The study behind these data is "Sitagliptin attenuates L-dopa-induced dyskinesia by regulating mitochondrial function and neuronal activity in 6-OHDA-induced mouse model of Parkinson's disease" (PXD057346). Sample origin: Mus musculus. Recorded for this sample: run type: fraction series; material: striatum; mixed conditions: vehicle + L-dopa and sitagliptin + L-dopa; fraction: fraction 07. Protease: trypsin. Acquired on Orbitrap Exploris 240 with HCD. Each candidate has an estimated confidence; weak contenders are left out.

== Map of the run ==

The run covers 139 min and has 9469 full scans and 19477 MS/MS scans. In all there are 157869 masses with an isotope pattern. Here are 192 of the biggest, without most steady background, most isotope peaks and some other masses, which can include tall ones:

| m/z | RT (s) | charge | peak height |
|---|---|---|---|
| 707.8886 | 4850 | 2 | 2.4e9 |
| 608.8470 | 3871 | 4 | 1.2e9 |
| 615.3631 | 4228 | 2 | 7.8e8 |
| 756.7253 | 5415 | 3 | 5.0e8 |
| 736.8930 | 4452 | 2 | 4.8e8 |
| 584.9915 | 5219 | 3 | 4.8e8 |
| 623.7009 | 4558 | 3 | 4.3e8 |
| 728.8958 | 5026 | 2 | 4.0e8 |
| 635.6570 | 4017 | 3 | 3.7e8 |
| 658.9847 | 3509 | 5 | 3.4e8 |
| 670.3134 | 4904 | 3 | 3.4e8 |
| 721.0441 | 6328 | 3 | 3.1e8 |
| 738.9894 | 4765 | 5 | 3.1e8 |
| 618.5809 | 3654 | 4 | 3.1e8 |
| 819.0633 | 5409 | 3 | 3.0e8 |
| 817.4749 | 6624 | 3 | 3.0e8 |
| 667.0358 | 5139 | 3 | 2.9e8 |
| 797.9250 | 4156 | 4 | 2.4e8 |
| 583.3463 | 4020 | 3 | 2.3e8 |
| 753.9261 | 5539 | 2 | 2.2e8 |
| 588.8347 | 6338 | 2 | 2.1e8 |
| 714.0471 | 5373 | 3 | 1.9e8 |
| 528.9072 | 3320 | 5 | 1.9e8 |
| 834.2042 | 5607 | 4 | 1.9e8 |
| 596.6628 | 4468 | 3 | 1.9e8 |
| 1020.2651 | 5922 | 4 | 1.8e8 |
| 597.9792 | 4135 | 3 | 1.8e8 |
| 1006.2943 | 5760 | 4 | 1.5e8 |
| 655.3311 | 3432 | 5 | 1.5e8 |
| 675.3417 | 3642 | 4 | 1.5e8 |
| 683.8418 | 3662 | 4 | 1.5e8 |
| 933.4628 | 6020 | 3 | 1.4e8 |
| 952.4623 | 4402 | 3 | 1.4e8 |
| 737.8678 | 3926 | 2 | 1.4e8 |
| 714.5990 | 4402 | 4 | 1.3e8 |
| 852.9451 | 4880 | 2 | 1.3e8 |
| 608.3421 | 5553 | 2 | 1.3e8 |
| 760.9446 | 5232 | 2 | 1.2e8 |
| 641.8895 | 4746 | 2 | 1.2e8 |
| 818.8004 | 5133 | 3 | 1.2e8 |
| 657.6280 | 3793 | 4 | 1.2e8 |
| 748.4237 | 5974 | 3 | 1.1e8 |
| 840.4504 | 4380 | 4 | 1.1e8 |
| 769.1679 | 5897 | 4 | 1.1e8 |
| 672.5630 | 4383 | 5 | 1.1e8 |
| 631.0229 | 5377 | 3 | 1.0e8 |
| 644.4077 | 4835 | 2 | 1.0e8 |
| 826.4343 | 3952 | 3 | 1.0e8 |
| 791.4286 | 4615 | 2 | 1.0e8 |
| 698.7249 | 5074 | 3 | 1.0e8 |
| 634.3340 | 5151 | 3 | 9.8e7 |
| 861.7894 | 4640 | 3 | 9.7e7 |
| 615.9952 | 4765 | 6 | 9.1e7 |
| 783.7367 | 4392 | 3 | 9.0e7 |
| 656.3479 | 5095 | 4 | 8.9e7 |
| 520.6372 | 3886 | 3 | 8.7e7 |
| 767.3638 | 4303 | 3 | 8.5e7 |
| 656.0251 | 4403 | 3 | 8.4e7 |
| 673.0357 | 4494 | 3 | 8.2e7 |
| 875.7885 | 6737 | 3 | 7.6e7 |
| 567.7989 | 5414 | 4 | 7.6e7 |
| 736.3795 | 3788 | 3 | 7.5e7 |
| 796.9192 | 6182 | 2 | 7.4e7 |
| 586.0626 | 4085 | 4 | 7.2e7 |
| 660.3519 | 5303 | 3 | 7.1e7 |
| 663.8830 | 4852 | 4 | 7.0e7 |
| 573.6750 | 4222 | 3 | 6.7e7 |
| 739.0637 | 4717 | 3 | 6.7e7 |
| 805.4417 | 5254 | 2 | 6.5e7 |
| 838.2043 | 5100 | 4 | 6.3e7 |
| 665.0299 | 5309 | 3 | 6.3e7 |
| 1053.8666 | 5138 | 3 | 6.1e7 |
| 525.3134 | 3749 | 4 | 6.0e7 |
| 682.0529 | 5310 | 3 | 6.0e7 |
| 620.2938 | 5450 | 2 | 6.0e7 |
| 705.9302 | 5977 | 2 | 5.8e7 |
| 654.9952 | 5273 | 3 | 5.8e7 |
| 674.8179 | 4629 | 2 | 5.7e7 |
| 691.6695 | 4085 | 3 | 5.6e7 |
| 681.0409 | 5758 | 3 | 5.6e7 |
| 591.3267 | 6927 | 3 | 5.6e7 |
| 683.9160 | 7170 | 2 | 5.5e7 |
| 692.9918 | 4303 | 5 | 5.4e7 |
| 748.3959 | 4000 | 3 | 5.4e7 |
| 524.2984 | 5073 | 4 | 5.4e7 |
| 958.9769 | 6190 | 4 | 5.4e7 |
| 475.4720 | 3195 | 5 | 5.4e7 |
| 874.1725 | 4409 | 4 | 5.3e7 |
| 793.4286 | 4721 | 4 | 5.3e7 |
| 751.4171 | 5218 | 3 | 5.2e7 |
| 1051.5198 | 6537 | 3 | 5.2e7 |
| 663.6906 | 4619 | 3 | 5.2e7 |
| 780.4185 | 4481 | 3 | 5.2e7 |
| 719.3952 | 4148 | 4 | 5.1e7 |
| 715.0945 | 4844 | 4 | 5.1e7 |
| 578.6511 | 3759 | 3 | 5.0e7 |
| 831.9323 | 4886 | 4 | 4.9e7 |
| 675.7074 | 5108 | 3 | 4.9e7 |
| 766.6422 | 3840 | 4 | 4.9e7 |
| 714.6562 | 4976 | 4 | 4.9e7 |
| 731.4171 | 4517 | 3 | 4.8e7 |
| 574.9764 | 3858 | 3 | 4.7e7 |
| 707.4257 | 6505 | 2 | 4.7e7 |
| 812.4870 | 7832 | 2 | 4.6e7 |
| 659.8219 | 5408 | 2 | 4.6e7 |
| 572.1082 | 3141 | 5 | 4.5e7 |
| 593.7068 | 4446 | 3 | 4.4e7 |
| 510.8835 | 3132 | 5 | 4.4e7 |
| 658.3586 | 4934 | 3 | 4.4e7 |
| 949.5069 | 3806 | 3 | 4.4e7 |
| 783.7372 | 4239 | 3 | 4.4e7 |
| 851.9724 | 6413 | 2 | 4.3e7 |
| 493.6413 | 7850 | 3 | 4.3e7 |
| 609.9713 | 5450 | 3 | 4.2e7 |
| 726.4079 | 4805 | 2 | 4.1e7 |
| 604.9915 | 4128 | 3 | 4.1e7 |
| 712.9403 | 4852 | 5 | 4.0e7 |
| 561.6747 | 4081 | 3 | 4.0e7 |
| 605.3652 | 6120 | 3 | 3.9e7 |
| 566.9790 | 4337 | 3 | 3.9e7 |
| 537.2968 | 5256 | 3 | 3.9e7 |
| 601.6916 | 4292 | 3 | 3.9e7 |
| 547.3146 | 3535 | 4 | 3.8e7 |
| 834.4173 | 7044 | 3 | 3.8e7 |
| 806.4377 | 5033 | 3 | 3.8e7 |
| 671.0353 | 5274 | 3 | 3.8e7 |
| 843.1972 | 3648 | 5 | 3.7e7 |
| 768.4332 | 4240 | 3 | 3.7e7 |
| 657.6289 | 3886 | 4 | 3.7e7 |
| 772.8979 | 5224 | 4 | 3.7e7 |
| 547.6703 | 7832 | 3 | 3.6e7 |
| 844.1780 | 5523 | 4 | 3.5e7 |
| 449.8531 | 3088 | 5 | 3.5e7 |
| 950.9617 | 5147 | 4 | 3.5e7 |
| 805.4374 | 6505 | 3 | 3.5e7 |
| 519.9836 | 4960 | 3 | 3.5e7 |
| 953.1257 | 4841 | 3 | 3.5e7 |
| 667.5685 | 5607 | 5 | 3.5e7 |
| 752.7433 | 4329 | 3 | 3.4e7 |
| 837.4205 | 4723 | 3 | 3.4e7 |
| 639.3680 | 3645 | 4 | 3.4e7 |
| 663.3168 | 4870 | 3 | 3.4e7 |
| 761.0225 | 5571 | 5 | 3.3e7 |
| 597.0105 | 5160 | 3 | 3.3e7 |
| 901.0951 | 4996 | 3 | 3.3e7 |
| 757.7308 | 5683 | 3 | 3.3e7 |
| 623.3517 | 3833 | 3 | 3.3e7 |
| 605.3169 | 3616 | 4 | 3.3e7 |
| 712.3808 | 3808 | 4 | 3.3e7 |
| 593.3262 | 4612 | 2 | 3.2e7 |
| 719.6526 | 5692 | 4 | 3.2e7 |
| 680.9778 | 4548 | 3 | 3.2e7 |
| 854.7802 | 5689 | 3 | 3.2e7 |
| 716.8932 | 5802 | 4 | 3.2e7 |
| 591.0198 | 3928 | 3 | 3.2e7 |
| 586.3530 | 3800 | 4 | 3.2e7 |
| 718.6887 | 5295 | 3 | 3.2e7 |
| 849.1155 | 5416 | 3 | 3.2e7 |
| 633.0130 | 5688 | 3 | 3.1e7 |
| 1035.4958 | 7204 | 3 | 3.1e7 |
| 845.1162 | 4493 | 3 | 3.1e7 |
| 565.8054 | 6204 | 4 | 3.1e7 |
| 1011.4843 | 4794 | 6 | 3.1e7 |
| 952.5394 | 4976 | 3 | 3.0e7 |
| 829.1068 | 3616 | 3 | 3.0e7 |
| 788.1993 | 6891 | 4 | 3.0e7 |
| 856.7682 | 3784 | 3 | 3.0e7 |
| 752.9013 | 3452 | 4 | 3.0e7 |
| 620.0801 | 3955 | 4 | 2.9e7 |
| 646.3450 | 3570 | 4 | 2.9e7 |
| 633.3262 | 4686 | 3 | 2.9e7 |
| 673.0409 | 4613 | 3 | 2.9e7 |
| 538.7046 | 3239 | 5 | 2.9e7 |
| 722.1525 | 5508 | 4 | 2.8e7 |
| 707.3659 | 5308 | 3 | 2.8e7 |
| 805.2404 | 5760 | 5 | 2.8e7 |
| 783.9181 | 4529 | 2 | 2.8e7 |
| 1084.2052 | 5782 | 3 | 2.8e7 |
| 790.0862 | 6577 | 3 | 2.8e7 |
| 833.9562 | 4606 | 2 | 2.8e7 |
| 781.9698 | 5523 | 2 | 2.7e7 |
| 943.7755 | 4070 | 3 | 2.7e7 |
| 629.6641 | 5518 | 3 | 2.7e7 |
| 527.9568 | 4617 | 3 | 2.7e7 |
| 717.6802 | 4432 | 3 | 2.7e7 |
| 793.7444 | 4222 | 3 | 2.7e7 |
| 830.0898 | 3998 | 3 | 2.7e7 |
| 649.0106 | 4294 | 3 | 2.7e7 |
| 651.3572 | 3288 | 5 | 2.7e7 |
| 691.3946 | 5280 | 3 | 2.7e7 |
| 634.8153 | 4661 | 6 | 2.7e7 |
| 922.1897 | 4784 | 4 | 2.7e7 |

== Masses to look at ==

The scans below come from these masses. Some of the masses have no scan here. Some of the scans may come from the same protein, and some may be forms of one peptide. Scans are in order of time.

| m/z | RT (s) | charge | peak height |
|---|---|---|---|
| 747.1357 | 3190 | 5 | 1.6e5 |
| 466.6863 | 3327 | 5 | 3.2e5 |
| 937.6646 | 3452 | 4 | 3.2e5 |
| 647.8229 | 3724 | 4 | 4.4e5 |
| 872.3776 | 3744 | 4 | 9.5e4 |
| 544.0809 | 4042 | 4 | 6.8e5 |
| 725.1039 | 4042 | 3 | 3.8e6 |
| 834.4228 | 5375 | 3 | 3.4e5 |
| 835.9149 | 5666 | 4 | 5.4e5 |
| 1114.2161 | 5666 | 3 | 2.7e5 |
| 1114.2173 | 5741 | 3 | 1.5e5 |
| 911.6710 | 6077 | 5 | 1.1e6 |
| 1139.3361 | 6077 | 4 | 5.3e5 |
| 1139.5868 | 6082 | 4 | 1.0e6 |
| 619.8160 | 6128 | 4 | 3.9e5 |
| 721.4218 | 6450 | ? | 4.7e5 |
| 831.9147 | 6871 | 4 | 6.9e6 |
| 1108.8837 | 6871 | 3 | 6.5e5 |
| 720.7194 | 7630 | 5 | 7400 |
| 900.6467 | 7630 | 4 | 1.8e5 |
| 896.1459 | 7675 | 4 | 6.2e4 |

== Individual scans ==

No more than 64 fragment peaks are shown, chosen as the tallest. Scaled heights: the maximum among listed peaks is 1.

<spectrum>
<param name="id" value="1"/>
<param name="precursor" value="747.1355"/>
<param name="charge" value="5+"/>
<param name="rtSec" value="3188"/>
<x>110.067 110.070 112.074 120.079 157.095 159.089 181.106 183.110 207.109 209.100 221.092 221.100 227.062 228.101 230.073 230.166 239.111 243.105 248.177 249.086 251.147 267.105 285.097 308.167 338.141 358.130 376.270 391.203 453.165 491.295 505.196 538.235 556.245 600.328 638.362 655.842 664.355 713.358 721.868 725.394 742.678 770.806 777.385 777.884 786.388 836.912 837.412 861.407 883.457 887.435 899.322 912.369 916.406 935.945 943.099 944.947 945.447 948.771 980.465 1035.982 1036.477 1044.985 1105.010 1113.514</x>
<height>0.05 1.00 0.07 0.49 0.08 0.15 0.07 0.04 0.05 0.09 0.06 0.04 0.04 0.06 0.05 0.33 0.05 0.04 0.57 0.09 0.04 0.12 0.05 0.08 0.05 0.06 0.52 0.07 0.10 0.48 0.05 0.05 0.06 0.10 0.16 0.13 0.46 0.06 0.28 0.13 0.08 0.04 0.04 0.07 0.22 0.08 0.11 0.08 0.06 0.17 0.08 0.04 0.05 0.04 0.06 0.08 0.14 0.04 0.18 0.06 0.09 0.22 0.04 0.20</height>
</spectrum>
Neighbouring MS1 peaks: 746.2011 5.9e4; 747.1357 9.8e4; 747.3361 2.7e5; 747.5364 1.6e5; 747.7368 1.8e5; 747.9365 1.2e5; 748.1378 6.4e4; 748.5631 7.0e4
Best match: (+229.16)-M(+15.99)TVAHM(+15.99)WFDNQIHEADTTEDQSGTSFDK(+229.16)
Probability: 0.60
Not ruled out: -
Source protein: Sodium/potassium-transporting ATPase subunit alpha-3 (Atp1a3, Q6PIC6), if the peptide is right
Fragment ions: 110.070 imm. H; 120.079 imm. F; 159.089 imm. W; 230.166 intact tag; 308.167 internal VAH; 338.141 internal HEA; 358.130 internal DNQ; 376.270 y1; 453.165 internal HEAD; 491.295 y2; 505.196 internal FDNQ; 638.362 y3; 725.394 y4; 883.457 y6

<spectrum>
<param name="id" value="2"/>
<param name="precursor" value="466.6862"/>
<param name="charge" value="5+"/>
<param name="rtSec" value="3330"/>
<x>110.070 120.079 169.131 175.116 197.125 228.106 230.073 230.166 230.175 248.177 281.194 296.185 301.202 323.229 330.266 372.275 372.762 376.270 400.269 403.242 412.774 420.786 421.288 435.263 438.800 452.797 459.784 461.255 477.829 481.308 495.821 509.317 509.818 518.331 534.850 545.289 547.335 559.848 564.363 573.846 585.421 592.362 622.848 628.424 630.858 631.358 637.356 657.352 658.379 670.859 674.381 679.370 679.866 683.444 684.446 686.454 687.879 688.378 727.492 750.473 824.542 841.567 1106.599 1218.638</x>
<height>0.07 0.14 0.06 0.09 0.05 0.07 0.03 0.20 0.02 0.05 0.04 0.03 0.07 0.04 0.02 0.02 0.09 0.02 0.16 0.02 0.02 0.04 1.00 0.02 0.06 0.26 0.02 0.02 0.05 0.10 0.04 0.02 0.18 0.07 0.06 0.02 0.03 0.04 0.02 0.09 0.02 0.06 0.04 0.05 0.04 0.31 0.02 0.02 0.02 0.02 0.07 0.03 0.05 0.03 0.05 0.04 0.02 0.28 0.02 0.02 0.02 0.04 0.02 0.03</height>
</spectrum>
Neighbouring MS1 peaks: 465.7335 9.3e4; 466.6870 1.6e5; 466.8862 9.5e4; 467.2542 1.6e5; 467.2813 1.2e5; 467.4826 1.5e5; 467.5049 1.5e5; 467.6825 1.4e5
Best match: (+229.16)-AVFK(+229.16)GGQDNIPVLK(+229.16)R
Probability: 0.99
Not ruled out: -
Source protein: Sodium/potassium-transporting ATPase subunit alpha-3 (Atp1a3, Q6PIC6)
Fragment ions: 120.079 imm. F; 169.131 internal PV-CO; 175.116 y1; 197.125 internal PV; 230.073 internal DN; 230.166 intact tag; 281.194 y5+++; 301.202 b1; 323.229 y3++; 372.275 a2; 372.762 y4++; 400.269 b2; 412.774 y5-NH3++; 421.288 y5++; 452.797 b4++; 477.829 y6++; 481.308 b5++; 509.818 b6++; 534.850 y7++; 547.335 b3; 573.846 b7++; 592.362 y8++; 622.848 b8-NH3++; 628.424 y3-NH3; 631.358 b8++; 679.370 b9-H2O++; 679.866 b9-NH3++; 688.378 b9++; 727.492 y4-NH3; 824.542 y5-NH3; 841.567 y5

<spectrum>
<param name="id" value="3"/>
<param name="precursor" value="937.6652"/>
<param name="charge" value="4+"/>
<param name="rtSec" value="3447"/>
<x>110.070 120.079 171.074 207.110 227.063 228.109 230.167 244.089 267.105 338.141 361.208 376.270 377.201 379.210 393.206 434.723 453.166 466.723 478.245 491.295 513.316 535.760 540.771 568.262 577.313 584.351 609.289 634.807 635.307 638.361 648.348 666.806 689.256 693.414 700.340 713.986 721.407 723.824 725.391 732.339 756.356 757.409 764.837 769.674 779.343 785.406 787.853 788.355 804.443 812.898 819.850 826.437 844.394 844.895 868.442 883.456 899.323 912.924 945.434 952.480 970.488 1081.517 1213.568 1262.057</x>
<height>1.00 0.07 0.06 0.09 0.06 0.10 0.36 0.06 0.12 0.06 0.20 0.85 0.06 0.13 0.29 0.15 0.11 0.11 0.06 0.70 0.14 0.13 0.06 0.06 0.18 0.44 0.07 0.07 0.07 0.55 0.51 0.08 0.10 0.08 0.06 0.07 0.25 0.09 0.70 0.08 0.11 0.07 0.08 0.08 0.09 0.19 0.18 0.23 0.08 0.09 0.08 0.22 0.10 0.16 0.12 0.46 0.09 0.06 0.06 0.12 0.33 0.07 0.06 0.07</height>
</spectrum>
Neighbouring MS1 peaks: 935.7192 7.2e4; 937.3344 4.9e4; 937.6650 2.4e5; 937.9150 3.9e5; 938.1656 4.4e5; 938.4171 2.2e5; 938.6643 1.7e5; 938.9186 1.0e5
Best match: (+229.16)-M(+15.99)TVAHM(+31.99)WFDNQIHEADTTEDQSGTSFDK(+229.16)
Probability: 0.45
Not ruled out: (+229.16)-M(+15.99)TVAHMW(+31.99)FDNQIHEADTTEDQSGTSFDK(+229.16), probability 0.40
Source protein: Sodium/potassium-transporting ATPase subunit alpha-3 (Atp1a3, Q6PIC6)
Fragment ions (top candidate): 110.070 imm. H; 120.079 imm. F; 230.167 intact tag; 244.089 internal DQ; 267.105 internal HE; 338.141 internal HEA; 376.270 y1; 377.201 b1; 393.206 b5++; 453.166 internal HEAD; 478.245 b2; 491.295 y2; 513.316 b3-CH4SO; 540.771 y8-H2O++; 577.313 b3; 584.351 b4-CH4SO; 638.361 y3; 648.348 b4; 721.407 b5-CH4SO; 725.391 y4; 757.409 a5; 785.406 b5; 819.850 b11++; 826.437 y5; 883.456 y6; 952.480 y7-H2O; 970.488 y7; 1081.517 y8-NH3; 1213.568 y9

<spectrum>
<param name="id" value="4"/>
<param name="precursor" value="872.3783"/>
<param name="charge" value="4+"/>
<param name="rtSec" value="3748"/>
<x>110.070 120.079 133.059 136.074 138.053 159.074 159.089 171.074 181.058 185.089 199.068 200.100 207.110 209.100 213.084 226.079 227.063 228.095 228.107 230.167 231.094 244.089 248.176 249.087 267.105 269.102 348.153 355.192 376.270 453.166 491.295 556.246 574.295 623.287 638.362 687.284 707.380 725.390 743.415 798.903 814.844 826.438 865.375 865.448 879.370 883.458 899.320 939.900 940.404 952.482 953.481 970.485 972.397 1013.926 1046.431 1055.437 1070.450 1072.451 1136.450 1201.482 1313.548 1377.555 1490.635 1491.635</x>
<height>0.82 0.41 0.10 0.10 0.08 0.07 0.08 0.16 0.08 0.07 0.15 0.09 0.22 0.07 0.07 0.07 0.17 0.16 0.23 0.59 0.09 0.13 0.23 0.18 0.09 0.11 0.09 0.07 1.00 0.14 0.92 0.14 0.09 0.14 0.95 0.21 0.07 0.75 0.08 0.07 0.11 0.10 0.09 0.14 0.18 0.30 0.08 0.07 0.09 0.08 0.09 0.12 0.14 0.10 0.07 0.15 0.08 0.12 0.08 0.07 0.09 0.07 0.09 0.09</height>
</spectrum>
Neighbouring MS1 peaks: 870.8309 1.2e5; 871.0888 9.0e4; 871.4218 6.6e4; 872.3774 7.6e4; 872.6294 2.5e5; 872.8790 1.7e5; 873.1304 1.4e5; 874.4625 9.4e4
Best match: M(+15.99)TVAHMWFDNQIHEADTTEDQSGTSFDK(+229.16)
Probability: 0.90
Not ruled out: -
Source protein: Sodium/potassium-transporting ATPase subunit alpha-3 (Atp1a3, Q6PIC6)
Fragment ions: 110.070 imm. H; 120.079 imm. F; 159.074 internal GT; 159.089 imm. W; 185.089 b2-CH4SO; 209.100 internal AH; 213.084 internal TE-H2O; 230.167 intact tag; 231.094 internal TE; 244.089 internal DQ; 249.087 b2; 267.105 internal HE; 269.102 internal HM; 348.153 b3; 355.192 b4-CH4SO; 376.270 y1; 453.166 internal HEAD; 491.295 y2; 556.246 b5; 623.287 b6-CH4SO; 638.362 y3; 687.284 b6; 707.380 y4-H2O; 725.390 y4; 826.438 y5; 865.448 y6-H2O; 883.458 y6; 952.482 y7-H2O; 953.481 y7-H2O 13C; 970.485 y7; 1313.548 b11-CH4SO; 1377.555 b11; 1490.635 b12; 1491.635 b12 13C

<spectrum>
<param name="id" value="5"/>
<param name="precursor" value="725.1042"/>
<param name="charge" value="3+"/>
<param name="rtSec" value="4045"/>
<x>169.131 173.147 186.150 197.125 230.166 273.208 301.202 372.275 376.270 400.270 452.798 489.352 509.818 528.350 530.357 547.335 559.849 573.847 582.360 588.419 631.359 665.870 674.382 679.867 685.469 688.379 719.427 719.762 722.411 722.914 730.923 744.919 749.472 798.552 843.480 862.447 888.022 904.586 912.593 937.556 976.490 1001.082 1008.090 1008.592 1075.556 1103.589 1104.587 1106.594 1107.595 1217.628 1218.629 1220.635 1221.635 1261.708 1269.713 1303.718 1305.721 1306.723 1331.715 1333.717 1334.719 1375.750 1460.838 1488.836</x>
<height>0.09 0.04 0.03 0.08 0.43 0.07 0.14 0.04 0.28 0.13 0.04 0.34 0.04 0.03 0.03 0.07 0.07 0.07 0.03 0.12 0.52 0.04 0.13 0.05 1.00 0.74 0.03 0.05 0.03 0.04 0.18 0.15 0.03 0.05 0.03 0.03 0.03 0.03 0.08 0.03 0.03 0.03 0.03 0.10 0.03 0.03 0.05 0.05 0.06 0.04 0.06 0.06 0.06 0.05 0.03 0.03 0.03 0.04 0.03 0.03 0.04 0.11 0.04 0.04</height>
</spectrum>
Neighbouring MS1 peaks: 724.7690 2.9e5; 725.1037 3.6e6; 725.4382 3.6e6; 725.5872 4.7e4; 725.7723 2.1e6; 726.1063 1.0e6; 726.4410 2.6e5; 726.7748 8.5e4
Relative to scan 2, the neutral mass is about 156.10 Da lighter. Shared peaks include scan 2's b1, b2, b3, b4++, b6++, b7++, b8++ and b9++. Shifted by that mass: that scan's y5 to 685.469 (y4 here).
Best match: (+229.16)-AVFK(+229.16)GGQDNIPVLK(+229.16)
Probability: 0.99
Not ruled out: -
Source protein: Sodium/potassium-transporting ATPase subunit alpha-3 (Atp1a3, Q6PIC6)
Fragment ions: 169.131 internal PV-CO; 197.125 internal PV; 230.166 intact tag; 273.208 a1; 301.202 b1; 372.275 a2; 376.270 y1; 400.270 b2; 452.798 b4++; 489.352 y2; 509.818 b6++; 547.335 b3; 573.847 b7++; 588.419 y3; 631.359 b8++; 679.867 b9-NH3++; 685.469 y4; 688.379 b9++; 719.427 p-NH3+++; 719.762 p-NH3+++ 13C; 744.919 b10++; 798.552 y5; 904.586 b4; 912.593 y6; 1261.708 b8; 1269.713 y10; 1375.750 b9; 1460.838 a10; 1488.836 b10

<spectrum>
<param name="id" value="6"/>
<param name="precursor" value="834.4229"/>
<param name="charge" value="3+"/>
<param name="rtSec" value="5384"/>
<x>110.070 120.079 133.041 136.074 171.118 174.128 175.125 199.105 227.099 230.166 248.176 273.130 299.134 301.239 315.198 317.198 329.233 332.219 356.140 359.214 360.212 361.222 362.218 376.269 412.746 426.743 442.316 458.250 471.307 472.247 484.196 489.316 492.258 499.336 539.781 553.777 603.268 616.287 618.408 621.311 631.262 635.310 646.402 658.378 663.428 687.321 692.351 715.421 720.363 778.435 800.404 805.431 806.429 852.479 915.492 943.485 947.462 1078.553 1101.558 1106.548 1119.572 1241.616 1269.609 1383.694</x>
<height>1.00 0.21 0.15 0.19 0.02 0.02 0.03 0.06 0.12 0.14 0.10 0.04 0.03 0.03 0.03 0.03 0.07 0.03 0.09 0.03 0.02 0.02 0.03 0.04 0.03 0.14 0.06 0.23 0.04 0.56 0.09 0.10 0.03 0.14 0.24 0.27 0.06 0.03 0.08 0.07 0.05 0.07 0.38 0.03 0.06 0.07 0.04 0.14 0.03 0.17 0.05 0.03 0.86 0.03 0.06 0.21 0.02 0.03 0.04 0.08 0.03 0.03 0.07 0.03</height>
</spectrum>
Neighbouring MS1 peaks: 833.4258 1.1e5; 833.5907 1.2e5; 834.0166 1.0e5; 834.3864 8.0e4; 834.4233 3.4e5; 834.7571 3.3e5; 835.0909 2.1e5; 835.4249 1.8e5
Best match: (+229.16)-VLGFC(+57.02)HYYLPEEQFP(+15.99)K(+229.16)
Probability: 0.90
Not ruled out: -
Source protein: Sodium/potassium-transporting ATPase subunit alpha-3 (Atp1a3, Q6PIC6)
Fragment ions: 110.070 imm. H; 120.079 imm. F; 133.041 imm. C(cam); 136.074 imm. Y; 199.105 internal PE-CO; 227.099 internal PE; 230.166 intact tag; 301.239 a1; 329.233 b1; 356.140 internal PEE; 376.269 y1; 442.316 b2; 471.307 y2-H2O; 472.247 b6++; 484.196 internal PEEQ; 489.316 y2; 499.336 b3; 553.777 b7++; 618.408 a4; 631.262 internal PEEQF; 635.310 b8++; 646.402 b4; 687.321 y14+++; 778.435 a5; 806.429 b5; 915.492 a6; 943.485 b6; 1078.553 a7; 1101.558 y7-H2O; 1106.548 b7; 1119.572 y7; 1241.616 a8; 1269.609 b8

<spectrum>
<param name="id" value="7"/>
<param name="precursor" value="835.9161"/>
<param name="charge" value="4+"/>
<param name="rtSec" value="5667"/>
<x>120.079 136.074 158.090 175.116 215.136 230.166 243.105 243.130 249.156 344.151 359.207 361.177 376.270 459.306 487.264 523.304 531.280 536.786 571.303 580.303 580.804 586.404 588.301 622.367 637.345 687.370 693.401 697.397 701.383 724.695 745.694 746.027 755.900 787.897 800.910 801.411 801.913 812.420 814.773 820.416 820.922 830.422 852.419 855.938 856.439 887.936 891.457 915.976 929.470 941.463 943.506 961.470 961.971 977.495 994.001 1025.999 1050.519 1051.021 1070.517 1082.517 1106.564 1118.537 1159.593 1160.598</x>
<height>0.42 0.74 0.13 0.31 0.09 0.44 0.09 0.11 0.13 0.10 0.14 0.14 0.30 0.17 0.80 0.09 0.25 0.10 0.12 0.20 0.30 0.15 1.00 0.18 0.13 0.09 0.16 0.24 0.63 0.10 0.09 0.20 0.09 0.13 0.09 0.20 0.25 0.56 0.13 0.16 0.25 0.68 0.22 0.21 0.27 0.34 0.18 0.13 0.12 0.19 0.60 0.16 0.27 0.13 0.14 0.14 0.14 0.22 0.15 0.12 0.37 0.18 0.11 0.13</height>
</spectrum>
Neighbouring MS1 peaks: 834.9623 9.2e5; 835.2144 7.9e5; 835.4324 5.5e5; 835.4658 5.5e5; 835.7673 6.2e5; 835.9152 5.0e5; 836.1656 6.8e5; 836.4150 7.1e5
Best match: (+229.16)-EQPLDEEM(+15.99)K(+229.16)EAFQNAYLELGGLGER
Probability: 0.99
Not ruled out: -
Source protein: Sodium/potassium-transporting ATPase subunit alpha-3 (Atp1a3, Q6PIC6)
Fragment ions: 120.079 imm. F; 136.074 imm. Y; 158.090 y1-NH3; 175.116 y1; 215.136 internal LE-CO; 230.166 intact tag; 243.105 internal QN; 243.130 internal LE; 344.151 y3-NH3; 359.207 b1; 361.177 y3; 487.264 b2; 531.280 y5; 580.303 y11-H2O++; 588.301 y6; 697.397 b4; 701.383 y7; 787.897 b9++; 812.420 b5; 830.422 y8; 852.419 b10++; 887.936 b11++; 941.463 b6; 943.506 y9; 961.470 b12++; 961.971 b12++ 13C; 1082.517 b14++; 1106.564 y10; 1159.593 y11-H2O; 1160.598 y11-H2O 13C

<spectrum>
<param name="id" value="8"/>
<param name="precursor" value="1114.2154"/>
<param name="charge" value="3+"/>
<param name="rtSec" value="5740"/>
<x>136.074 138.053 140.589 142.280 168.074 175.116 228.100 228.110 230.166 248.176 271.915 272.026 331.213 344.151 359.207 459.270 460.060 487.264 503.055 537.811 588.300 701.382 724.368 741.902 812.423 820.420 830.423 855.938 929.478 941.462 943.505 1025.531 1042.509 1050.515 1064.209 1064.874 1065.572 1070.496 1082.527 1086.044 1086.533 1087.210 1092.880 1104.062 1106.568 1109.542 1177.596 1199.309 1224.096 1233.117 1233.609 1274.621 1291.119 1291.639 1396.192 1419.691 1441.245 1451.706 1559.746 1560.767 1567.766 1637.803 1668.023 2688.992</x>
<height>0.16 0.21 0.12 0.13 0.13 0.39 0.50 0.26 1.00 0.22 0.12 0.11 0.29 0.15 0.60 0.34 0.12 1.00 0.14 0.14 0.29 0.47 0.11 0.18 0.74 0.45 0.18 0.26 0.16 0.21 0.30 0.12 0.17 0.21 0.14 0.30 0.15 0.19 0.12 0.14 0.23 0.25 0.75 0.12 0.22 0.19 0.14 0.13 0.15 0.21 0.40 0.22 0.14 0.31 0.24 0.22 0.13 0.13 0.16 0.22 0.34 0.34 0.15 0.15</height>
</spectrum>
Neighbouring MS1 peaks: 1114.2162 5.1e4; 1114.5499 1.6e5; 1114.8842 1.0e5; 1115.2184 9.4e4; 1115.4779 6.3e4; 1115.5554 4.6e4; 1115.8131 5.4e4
The same neutral mass as scan 7, in a different charge state. Shared peaks include that scan's b6, b14++, y1, y6, y7, y8, y9 and y10.
Best match: (+229.16)-EQPLDEEM(+15.99)K(+229.16)EAFQNAYLELGGLGER
Probability: 0.99
Not ruled out: -
Source protein: Sodium/potassium-transporting ATPase subunit alpha-3 (Atp1a3, Q6PIC6)
Fragment ions: 136.074 imm. Y; 175.116 y1; 230.166 intact tag; 331.213 a1; 344.151 y3-NH3; 359.207 b1; 459.270 a2; 487.264 b2; 588.300 y6; 701.382 y7; 812.423 b5; 830.423 y8; 941.462 b6; 943.505 y9; 1042.509 a7; 1070.496 b7; 1082.527 b14++; 1092.880 p-CH4SO+++; 1106.568 y10; 1177.596 y11; 1274.621 y12-NH3; 1291.639 y12; 1419.691 y13; 1637.803 y15

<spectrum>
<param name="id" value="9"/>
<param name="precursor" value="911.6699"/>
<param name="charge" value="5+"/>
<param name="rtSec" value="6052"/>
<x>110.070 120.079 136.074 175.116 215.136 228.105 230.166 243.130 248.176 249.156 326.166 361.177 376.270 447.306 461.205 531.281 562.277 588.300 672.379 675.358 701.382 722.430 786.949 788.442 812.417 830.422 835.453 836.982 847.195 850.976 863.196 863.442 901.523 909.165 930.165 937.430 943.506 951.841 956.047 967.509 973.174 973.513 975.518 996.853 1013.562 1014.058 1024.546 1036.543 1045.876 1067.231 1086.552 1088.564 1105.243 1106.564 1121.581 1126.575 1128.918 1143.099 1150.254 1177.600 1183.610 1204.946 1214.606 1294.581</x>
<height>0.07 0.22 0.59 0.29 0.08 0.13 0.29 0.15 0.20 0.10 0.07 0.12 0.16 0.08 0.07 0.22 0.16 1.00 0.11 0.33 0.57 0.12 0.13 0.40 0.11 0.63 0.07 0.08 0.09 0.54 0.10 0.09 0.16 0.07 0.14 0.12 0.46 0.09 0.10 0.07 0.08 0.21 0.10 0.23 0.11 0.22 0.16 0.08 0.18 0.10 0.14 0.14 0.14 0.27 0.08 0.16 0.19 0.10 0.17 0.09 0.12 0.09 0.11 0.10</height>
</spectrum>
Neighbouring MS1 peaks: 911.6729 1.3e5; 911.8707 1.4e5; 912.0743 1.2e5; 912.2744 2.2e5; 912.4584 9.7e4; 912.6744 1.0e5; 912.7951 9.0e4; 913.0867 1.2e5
Compared with scan 7, this peptide measures about 1213.68 Da heavier. Recurring here: scan 7's y1, y3, y5, y6, y7, y8, y9 and y10.
Best match: (+229.16)-C(+57.02)ATILLQGK(+229.16)EQPLDEEM(+15.99)K(+229.16)EAFQNAYLELGGLGER
Probability: 0.99
Not ruled out: -
Source protein: Sodium/potassium-transporting ATPase subunit alpha-3 (Atp1a3, Q6PIC6)
Fragment ions: 120.079 imm. F; 136.074 imm. Y; 175.116 y1; 215.136 internal TI; 230.166 intact tag; 243.130 internal LE; 326.166 internal PLD; 361.177 y3; 461.205 internal AFQN; 531.281 y5; 562.277 b3; 588.300 y6; 672.379 internal QGK(+229.16)E; 675.358 b4; 701.382 y7; 722.430 b9++; 786.949 b10++; 788.442 b5; 812.417 y8-H2O; 830.422 y8; 850.976 b11++; 901.523 b6; 930.165 b18+++; 943.506 y9; 956.047 b13++; 973.174 b19+++; 973.513 b19+++ 13C; 996.853 b20+++; 1013.562 b14++; 1014.058 b14++ 13C; 1045.876 b21+++; 1088.564 b22+++; 1106.564 y10; 1126.575 b23+++; 1150.254 b24+++; 1177.600 y11
Probably mixed in: (+229.16)-DFTSEQIDEILQNHTEIVFAR [z=3] - 835.453 y7; 937.430 b6; 1086.552 y9; 1214.606 y10; 1294.581 b9

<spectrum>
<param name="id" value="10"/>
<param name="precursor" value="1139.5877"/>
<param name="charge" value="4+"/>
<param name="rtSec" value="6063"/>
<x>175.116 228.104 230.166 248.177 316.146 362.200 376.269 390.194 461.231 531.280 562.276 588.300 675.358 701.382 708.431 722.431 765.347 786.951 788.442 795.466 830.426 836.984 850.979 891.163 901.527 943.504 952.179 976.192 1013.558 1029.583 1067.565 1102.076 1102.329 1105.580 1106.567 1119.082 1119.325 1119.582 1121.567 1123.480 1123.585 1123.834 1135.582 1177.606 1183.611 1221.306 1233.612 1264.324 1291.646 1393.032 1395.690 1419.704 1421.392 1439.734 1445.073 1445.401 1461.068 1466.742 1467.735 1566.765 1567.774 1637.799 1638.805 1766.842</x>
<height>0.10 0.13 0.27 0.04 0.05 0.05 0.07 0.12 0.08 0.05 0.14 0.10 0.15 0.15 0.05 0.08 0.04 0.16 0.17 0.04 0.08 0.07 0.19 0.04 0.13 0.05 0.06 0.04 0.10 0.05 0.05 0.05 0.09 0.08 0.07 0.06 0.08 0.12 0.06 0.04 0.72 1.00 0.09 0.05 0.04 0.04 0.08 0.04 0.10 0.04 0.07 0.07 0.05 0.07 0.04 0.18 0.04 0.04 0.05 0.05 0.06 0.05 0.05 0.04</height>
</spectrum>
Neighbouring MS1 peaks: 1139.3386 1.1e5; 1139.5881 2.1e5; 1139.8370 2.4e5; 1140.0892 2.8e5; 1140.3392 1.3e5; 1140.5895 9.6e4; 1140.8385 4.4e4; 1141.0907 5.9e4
Best match: (+229.16)-C(+57.02)ATILLQGK(+229.16)EQPLDEEM(+15.99)K(+229.16)EAFQNAYLELGGLGER selected as M+1
Probability: 0.99
Not ruled out: -
Source protein: Sodium/potassium-transporting ATPase subunit alpha-3 (Atp1a3, Q6PIC6)
Fragment ions: 175.116 y1; 230.166 intact tag; 362.200 a1; 390.194 b1; 461.231 b2; 531.280 y5; 562.276 b3; 588.300 y6; 675.358 b4; 701.382 y7; 722.431 b9++; 786.951 b10++; 788.442 b5; 830.426 y8; 850.979 b11++; 901.527 b6; 943.504 y9; 1013.558 b14++; 1029.583 b7; 1106.567 y10; 1177.606 y11; 1291.646 y12; 1419.704 y13; 1566.765 y14; 1567.774 y14 13C; 1637.799 y15; 1638.805 y15 13C; 1766.842 y16

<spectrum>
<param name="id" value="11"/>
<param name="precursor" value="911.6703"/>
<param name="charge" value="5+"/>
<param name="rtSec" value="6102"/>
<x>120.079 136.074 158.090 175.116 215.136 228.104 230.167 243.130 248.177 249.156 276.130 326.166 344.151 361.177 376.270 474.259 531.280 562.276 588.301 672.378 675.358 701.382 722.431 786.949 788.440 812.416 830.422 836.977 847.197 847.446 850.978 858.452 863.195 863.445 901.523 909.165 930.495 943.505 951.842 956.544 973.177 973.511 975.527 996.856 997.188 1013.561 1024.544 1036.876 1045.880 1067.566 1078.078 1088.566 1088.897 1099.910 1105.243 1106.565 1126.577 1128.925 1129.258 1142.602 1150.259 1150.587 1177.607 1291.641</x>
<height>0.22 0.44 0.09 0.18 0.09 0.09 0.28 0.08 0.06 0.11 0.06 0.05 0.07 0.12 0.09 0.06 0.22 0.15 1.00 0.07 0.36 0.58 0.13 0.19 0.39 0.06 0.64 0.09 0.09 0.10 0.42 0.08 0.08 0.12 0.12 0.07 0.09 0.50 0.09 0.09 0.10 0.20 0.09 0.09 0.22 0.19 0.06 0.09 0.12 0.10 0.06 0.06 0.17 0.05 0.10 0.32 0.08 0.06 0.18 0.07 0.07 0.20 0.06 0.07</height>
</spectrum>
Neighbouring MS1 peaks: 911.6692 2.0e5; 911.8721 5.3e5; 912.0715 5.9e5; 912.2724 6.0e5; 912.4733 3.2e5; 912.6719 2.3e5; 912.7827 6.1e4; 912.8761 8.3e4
Same precursor as scan 9. The peaks in common include scan 9's y3, y5, y6, y7, y8, y9, y10 and y11.
Best match: (+229.16)-C(+57.02)ATILLQGK(+229.16)EQPLDEEM(+15.99)K(+229.16)EAFQNAYLELGGLGER
Probability: 0.99
Not ruled out: -
Source protein: Sodium/potassium-transporting ATPase subunit alpha-3 (Atp1a3, Q6PIC6)
Fragment ions: 120.079 imm. F; 136.074 imm. Y; 158.090 y1-NH3; 175.116 y1; 215.136 internal TI; 230.167 intact tag; 243.130 internal LE; 276.130 internal FQ; 326.166 internal PLD; 344.151 y3-NH3; 361.177 y3; 474.259 y4; 531.280 y5; 562.276 b3; 588.301 y6; 672.378 internal QGK(+229.16)E; 675.358 b4; 701.382 y7; 722.431 b9++; 786.949 b10++; 788.440 b5; 812.416 y8-H2O; 830.422 y8; 850.978 b11++; 901.523 b6; 943.505 y9; 973.177 b19+++; 973.511 b19+++ 13C; 996.856 b20+++; 997.188 b20+++ 13C; 1013.561 b14++; 1045.880 b21+++; 1078.078 b15++; 1088.566 b22+++; 1088.897 b22+++ 13C; 1106.565 y10; 1126.577 b23+++; 1142.602 b16++; 1150.259 b24+++; 1150.587 b24+++ 13C; 1177.607 y11; 1291.641 y12

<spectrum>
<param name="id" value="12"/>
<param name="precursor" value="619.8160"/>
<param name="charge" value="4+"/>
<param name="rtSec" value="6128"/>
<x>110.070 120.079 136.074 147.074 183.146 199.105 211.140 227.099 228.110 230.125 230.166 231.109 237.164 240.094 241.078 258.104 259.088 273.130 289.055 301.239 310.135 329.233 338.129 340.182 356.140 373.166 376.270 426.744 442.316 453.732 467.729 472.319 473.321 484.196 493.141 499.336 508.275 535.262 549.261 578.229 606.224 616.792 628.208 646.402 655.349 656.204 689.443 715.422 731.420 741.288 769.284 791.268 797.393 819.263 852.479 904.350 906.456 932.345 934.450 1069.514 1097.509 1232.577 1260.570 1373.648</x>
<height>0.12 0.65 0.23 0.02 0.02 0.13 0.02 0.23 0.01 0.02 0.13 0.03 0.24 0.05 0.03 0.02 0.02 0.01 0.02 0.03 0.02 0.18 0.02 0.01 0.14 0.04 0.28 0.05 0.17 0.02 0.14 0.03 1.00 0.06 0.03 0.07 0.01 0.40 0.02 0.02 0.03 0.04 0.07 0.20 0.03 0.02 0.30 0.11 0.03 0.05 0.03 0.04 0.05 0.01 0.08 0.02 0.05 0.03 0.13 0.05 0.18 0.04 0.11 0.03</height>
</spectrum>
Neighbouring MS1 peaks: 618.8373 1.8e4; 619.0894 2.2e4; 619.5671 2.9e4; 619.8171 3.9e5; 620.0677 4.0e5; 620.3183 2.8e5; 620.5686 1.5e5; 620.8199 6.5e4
Against scan 6, this peptide measures about 25.01 Da lighter. Shared peaks include that scan's b1, b2, b3, b4 and y1.
Best match: (+229.16)-VLGFC(+47.98)HYYLPEEQFPK(+229.16)
Probability: 0.90
Not ruled out: -
Source protein: Sodium/potassium-transporting ATPase subunit alpha-3 (Atp1a3, Q6PIC6)
Fragment ions: 110.070 imm. H; 120.079 imm. F; 136.074 imm. Y; 183.146 internal LP-CO; 199.105 internal PE-CO; 211.140 internal LP; 227.099 internal PE; 230.166 intact tag; 237.164 y2++; 240.094 internal EQ-H2O; 241.078 internal EE-H2O; 258.104 internal EQ; 259.088 internal EE; 289.055 internal C(+47.98)H; 301.239 a1; 329.233 b1; 338.129 internal PEE-H2O; 340.182 internal LPE; 356.140 internal PEE; 376.270 y1; 442.316 b2; 467.729 b6++; 473.321 y2; 484.196 internal PEEQ; 493.141 internal GFC(+47.98)H; 499.336 b3; 549.261 b7++; 646.402 b4; 731.420 y4-NH3; 797.393 b5; 906.456 a6; 934.450 b6; 1069.514 a7; 1097.509 b7; 1232.577 a8; 1260.570 b8; 1373.648 b9

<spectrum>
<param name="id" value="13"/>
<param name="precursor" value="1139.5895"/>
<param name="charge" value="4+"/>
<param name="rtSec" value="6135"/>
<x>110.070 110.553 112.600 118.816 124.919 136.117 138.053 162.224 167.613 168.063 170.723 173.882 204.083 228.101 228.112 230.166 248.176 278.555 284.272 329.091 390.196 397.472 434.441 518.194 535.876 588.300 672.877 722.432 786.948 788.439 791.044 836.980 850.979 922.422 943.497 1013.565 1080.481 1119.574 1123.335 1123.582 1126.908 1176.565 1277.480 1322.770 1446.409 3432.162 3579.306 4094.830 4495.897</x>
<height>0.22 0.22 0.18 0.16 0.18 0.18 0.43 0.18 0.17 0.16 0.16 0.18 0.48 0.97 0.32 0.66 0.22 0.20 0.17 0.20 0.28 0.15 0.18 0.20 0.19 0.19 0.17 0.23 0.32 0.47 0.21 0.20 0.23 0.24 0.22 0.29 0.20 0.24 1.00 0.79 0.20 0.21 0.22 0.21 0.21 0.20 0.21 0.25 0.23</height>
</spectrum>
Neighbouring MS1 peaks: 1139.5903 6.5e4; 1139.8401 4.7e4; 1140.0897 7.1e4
Best match: (+229.16)-C(+57.02)ATILLQGK(+229.16)EQPLDEEM(+15.99)K(+229.16)EAFQNAYLELGGLGER selected as M+1
Probability: 0.60
Not ruled out: -
Source protein: Sodium/potassium-transporting ATPase subunit alpha-3 (Atp1a3, Q6PIC6), if the peptide is right
Fragment ions: 230.166 intact tag; 390.196 b1; 588.300 y6; 722.432 b9++; 786.948 b10++; 788.439 b5; 850.979 b11++; 943.497 y9; 1013.565 b14++; 1123.335 p-CH4SO++++; 1123.582 p-CH4SO++++ 13C

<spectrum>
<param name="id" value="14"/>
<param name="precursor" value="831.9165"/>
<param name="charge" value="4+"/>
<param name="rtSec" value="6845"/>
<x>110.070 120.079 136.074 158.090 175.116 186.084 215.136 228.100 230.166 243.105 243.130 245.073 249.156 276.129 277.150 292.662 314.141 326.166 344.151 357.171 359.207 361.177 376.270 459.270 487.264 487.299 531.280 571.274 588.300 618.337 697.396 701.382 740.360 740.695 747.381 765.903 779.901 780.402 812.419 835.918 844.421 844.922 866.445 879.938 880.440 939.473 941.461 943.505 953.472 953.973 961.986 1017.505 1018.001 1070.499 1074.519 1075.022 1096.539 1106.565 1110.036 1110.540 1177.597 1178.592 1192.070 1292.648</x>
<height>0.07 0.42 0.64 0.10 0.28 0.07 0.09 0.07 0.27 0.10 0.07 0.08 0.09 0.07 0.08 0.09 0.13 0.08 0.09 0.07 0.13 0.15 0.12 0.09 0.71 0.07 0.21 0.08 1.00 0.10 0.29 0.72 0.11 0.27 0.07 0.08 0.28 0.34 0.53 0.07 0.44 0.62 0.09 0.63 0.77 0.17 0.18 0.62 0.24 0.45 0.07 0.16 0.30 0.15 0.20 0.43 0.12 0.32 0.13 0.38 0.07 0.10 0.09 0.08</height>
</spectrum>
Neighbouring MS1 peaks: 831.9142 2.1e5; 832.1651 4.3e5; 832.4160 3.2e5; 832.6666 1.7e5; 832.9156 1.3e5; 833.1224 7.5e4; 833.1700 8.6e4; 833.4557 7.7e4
Compared with scan 8, this peptide measures about 15.99 Da lighter. The peaks in common include scan 8's b6, b7, y1, y6, y7, y9, y10 and y11. Moved by the same mass, divided by the ion's charge: that scan's b14++ to 1074.519.
Best match: (+229.16)-EQPLDEEMK(+229.16)EAFQNAYLELGGLGER
Probability: 0.99
Not ruled out: -
Source protein: Sodium/potassium-transporting ATPase subunit alpha-3 (Atp1a3, Q6PIC6)
Fragment ions: 120.079 imm. F; 136.074 imm. Y; 158.090 y1-NH3; 175.116 y1; 186.084 internal NA; 215.136 internal LE-CO; 230.166 intact tag; 243.105 internal QN; 243.130 internal LE; 245.073 internal DE; 249.156 internal YL-CO; 276.129 internal FQ; 277.150 internal YL; 314.141 internal QNA; 326.166 internal PLD; 344.151 y3-NH3; 357.171 internal ELGG; 359.207 b1; 361.177 y3; 459.270 a2; 487.264 b2; 487.299 internal K(+229.16)E; 531.280 y5; 571.274 y6-NH3; 588.300 y6; 618.337 internal EMK(+229.16); 697.396 b4; 701.382 y7; 747.381 internal EEMK(+229.16); 779.901 b9++; 780.402 b9++ 13C; 812.419 b5; 844.421 b10++; 844.922 b10++ 13C; 879.938 b11++; 880.440 b11++ 13C; 941.461 b6; 943.505 y9; 953.472 b12++; 953.973 b12++ 13C; 1017.505 b13++; 1018.001 b13++ 13C; 1070.499 b7; 1074.519 b14++; 1075.022 b14++ 13C; 1106.565 y10; 1110.036 b15++; 1177.597 y11; 1178.592 y11 13C

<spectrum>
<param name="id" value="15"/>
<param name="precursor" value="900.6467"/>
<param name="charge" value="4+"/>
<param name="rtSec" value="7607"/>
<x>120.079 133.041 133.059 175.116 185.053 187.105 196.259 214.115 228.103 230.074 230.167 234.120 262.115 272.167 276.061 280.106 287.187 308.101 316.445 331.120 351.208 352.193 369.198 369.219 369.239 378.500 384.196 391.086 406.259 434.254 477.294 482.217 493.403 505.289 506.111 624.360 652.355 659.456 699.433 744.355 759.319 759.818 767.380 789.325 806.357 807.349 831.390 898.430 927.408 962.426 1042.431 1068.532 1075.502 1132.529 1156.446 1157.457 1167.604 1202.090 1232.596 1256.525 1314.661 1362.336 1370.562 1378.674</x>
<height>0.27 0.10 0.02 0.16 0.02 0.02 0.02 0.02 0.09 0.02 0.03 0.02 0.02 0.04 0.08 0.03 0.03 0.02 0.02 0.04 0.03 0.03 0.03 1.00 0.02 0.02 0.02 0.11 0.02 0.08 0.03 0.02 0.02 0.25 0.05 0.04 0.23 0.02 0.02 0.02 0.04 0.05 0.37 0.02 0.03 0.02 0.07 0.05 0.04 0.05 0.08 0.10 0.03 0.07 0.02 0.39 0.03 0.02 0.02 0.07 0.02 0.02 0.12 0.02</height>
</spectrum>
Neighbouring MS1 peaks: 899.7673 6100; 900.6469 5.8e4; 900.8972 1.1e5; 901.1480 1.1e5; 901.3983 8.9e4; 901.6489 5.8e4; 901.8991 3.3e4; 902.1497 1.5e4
Best match: (+229.16)-GFAFDC(+57.02)DDVNFTTDNLC(+57.02)FVGLMSM(+15.99)IDPPR
Probability: 0.99
Not ruled out: -
Source protein: Sodium/potassium-transporting ATPase subunit alpha-3 (Atp1a3, Q6PIC6)
Fragment ions: 120.079 imm. F; 133.041 imm. C(cam); 175.116 y1; 214.115 internal VN; 230.074 internal DN; 230.167 intact tag; 234.120 internal NF-CO; 262.115 internal NF; 272.167 y2; 276.061 internal DC(+57.02); 280.106 internal C(+57.02)F-CO; 287.187 b1; 308.101 internal C(+57.02)F; 331.120 internal TDN; 351.208 y3-H2O; 352.193 y3-NH3; 369.219 y3; 391.086 internal DC(+57.02)D; 406.259 a2; 434.254 b2; 477.294 a3; 505.289 b3; 506.111 internal DC(+57.02)DD; 624.360 a4; 652.355 b4; 744.355 y6; 767.380 b5; 831.390 y7; 898.430 y8-CH4SO; 927.408 b6; 962.426 y8; 1042.431 b7; 1068.532 y10-CH4SO; 1075.502 y9; 1132.529 y10; 1157.457 b8; 1167.604 y11-CH4SO; 1256.525 b9; 1314.661 y12-CH4SO; 1370.562 b10; 1378.674 y12

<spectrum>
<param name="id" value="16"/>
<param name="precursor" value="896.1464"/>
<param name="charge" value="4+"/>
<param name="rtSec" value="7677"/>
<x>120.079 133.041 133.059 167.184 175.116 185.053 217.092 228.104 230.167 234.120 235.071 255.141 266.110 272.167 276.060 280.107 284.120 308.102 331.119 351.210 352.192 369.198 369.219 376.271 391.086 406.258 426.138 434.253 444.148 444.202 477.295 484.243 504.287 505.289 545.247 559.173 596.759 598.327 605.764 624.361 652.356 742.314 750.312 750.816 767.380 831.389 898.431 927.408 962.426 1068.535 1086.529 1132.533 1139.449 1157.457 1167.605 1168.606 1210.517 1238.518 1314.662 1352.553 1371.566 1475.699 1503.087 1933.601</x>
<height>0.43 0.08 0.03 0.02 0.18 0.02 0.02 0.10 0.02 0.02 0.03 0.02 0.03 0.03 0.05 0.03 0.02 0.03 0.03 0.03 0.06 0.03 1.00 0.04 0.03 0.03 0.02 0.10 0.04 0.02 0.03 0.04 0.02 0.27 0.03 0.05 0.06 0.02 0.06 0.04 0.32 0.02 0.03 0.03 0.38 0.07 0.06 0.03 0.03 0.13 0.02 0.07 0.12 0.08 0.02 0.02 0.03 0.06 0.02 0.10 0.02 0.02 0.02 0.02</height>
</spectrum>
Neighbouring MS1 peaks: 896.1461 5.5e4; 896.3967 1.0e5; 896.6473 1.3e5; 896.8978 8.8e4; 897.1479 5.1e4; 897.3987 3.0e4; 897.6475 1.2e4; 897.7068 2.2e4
Best match: (+229.16)-GFAFDC(+57.02)D(-18.01)DVNFTTDNLC(+57.02)FVGLMSM(+15.99)IDPPR
Probability: 0.40
Not ruled out: (+229.16)-GFAFDC(+57.02)DD(-18.01)VNFTTDNLC(+57.02)FVGLMSM(+15.99)IDPPR, probability 0.40
Source protein: Sodium/potassium-transporting ATPase subunit alpha-3 (Atp1a3, Q6PIC6)
Fragment ions (top candidate): 120.079 imm. F; 133.041 imm. C(cam); 175.116 y1; 230.167 intact tag; 235.071 internal SM(+15.99); 255.141 y2-NH3; 272.167 y2; 276.060 internal DC(+57.02); 280.107 internal C(+57.02)F-CO; 308.102 internal C(+57.02)F; 331.119 internal TDN; 351.210 y3-H2O; 352.192 y3-NH3; 369.219 y3; 406.258 a2; 434.253 b2; 444.202 internal TDNL; 477.295 a3; 484.243 y4; 505.289 b3; 624.361 a4; 652.356 b4; 767.380 b5; 831.389 y7; 898.431 y8-CH4SO; 927.408 b6; 962.426 y8; 1068.535 y10-CH4SO; 1132.533 y10; 1139.449 b8; 1167.605 y11-CH4SO; 1168.606 y11-CH4SO 13C; 1210.517 a9; 1238.518 b9; 1314.662 y12-CH4SO; 1352.553 b10

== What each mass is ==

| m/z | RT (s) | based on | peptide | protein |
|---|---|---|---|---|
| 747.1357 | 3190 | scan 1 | (+229.16)-M(+15.99)TVAHM(+15.99)WFDNQIHEADTTEDQSGTSFDK(+229.16) (uncertain) | Atp1a3, if the peptide is right |
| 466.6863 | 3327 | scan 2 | (+229.16)-AVFK(+229.16)GGQDNIPVLK(+229.16)R | Atp1a3 |
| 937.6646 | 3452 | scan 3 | (+229.16)-M(+15.99)TVAHM(+31.99)WFDNQIHEADTTEDQSGTSFDK(+229.16) (site uncertain) | Atp1a3 |
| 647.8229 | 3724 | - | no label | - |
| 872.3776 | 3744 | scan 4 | M(+15.99)TVAHMWFDNQIHEADTTEDQSGTSFDK(+229.16) | Atp1a3 |
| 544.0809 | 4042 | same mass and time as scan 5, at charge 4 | (+229.16)-AVFK(+229.16)GGQDNIPVLK(+229.16) | Atp1a3 |
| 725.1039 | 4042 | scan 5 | (+229.16)-AVFK(+229.16)GGQDNIPVLK(+229.16) | Atp1a3 |
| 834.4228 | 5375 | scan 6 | (+229.16)-VLGFC(+57.02)HYYLPEEQFP(+15.99)K(+229.16) | Atp1a3 |
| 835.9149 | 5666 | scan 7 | (+229.16)-EQPLDEEM(+15.99)K(+229.16)EAFQNAYLELGGLGER | Atp1a3 |
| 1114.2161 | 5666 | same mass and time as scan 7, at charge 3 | (+229.16)-EQPLDEEM(+15.99)K(+229.16)EAFQNAYLELGGLGER | Atp1a3 |
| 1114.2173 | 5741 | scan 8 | (+229.16)-EQPLDEEM(+15.99)K(+229.16)EAFQNAYLELGGLGER | Atp1a3 |
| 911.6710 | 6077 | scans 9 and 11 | (+229.16)-C(+57.02)ATILLQGK(+229.16)EQPLDEEM(+15.99)K(+229.16)EAFQNAYLELGGLGER | Atp1a3 |
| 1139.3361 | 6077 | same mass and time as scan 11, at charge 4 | (+229.16)-C(+57.02)ATILLQGK(+229.16)EQPLDEEM(+15.99)K(+229.16)EAFQNAYLELGGLGER | Atp1a3 |
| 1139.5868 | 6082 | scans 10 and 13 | (+229.16)-C(+57.02)ATILLQGK(+229.16)EQPLDEEM(+15.99)K(+229.16)EAFQNAYLELGGLGER selected as M+1 | Atp1a3 |
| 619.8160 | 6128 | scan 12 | (+229.16)-VLGFC(+47.98)HYYLPEEQFPK(+229.16) | Atp1a3 |
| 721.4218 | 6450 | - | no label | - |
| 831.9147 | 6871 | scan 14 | (+229.16)-EQPLDEEMK(+229.16)EAFQNAYLELGGLGER | Atp1a3 |
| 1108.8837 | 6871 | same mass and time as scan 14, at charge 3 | (+229.16)-EQPLDEEMK(+229.16)EAFQNAYLELGGLGER | Atp1a3 |
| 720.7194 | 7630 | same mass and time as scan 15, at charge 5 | (+229.16)-GFAFDC(+57.02)DDVNFTTDNLC(+57.02)FVGLMSM(+15.99)IDPPR | Atp1a3 |
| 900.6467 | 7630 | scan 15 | (+229.16)-GFAFDC(+57.02)DDVNFTTDNLC(+57.02)FVGLMSM(+15.99)IDPPR | Atp1a3 |
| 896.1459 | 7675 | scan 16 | (+229.16)-GFAFDC(+57.02)D(-18.01)DVNFTTDNLC(+57.02)FVGLMSM(+15.99)IDPPR (site uncertain) | Atp1a3 |

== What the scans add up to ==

- Scans 2, 3, 4, 5, 6, 7, 8, 9, 10, 11, 12, 14, 15 and 16: 7 peptides of Sodium/potassium-transporting ATPase subunit alpha-3 (Atp1a3, Q6PIC6). These scans cover residues 376-403, 421-435 and 508-586 of its 1013 residues. Scans 1 and 13 may belong here too.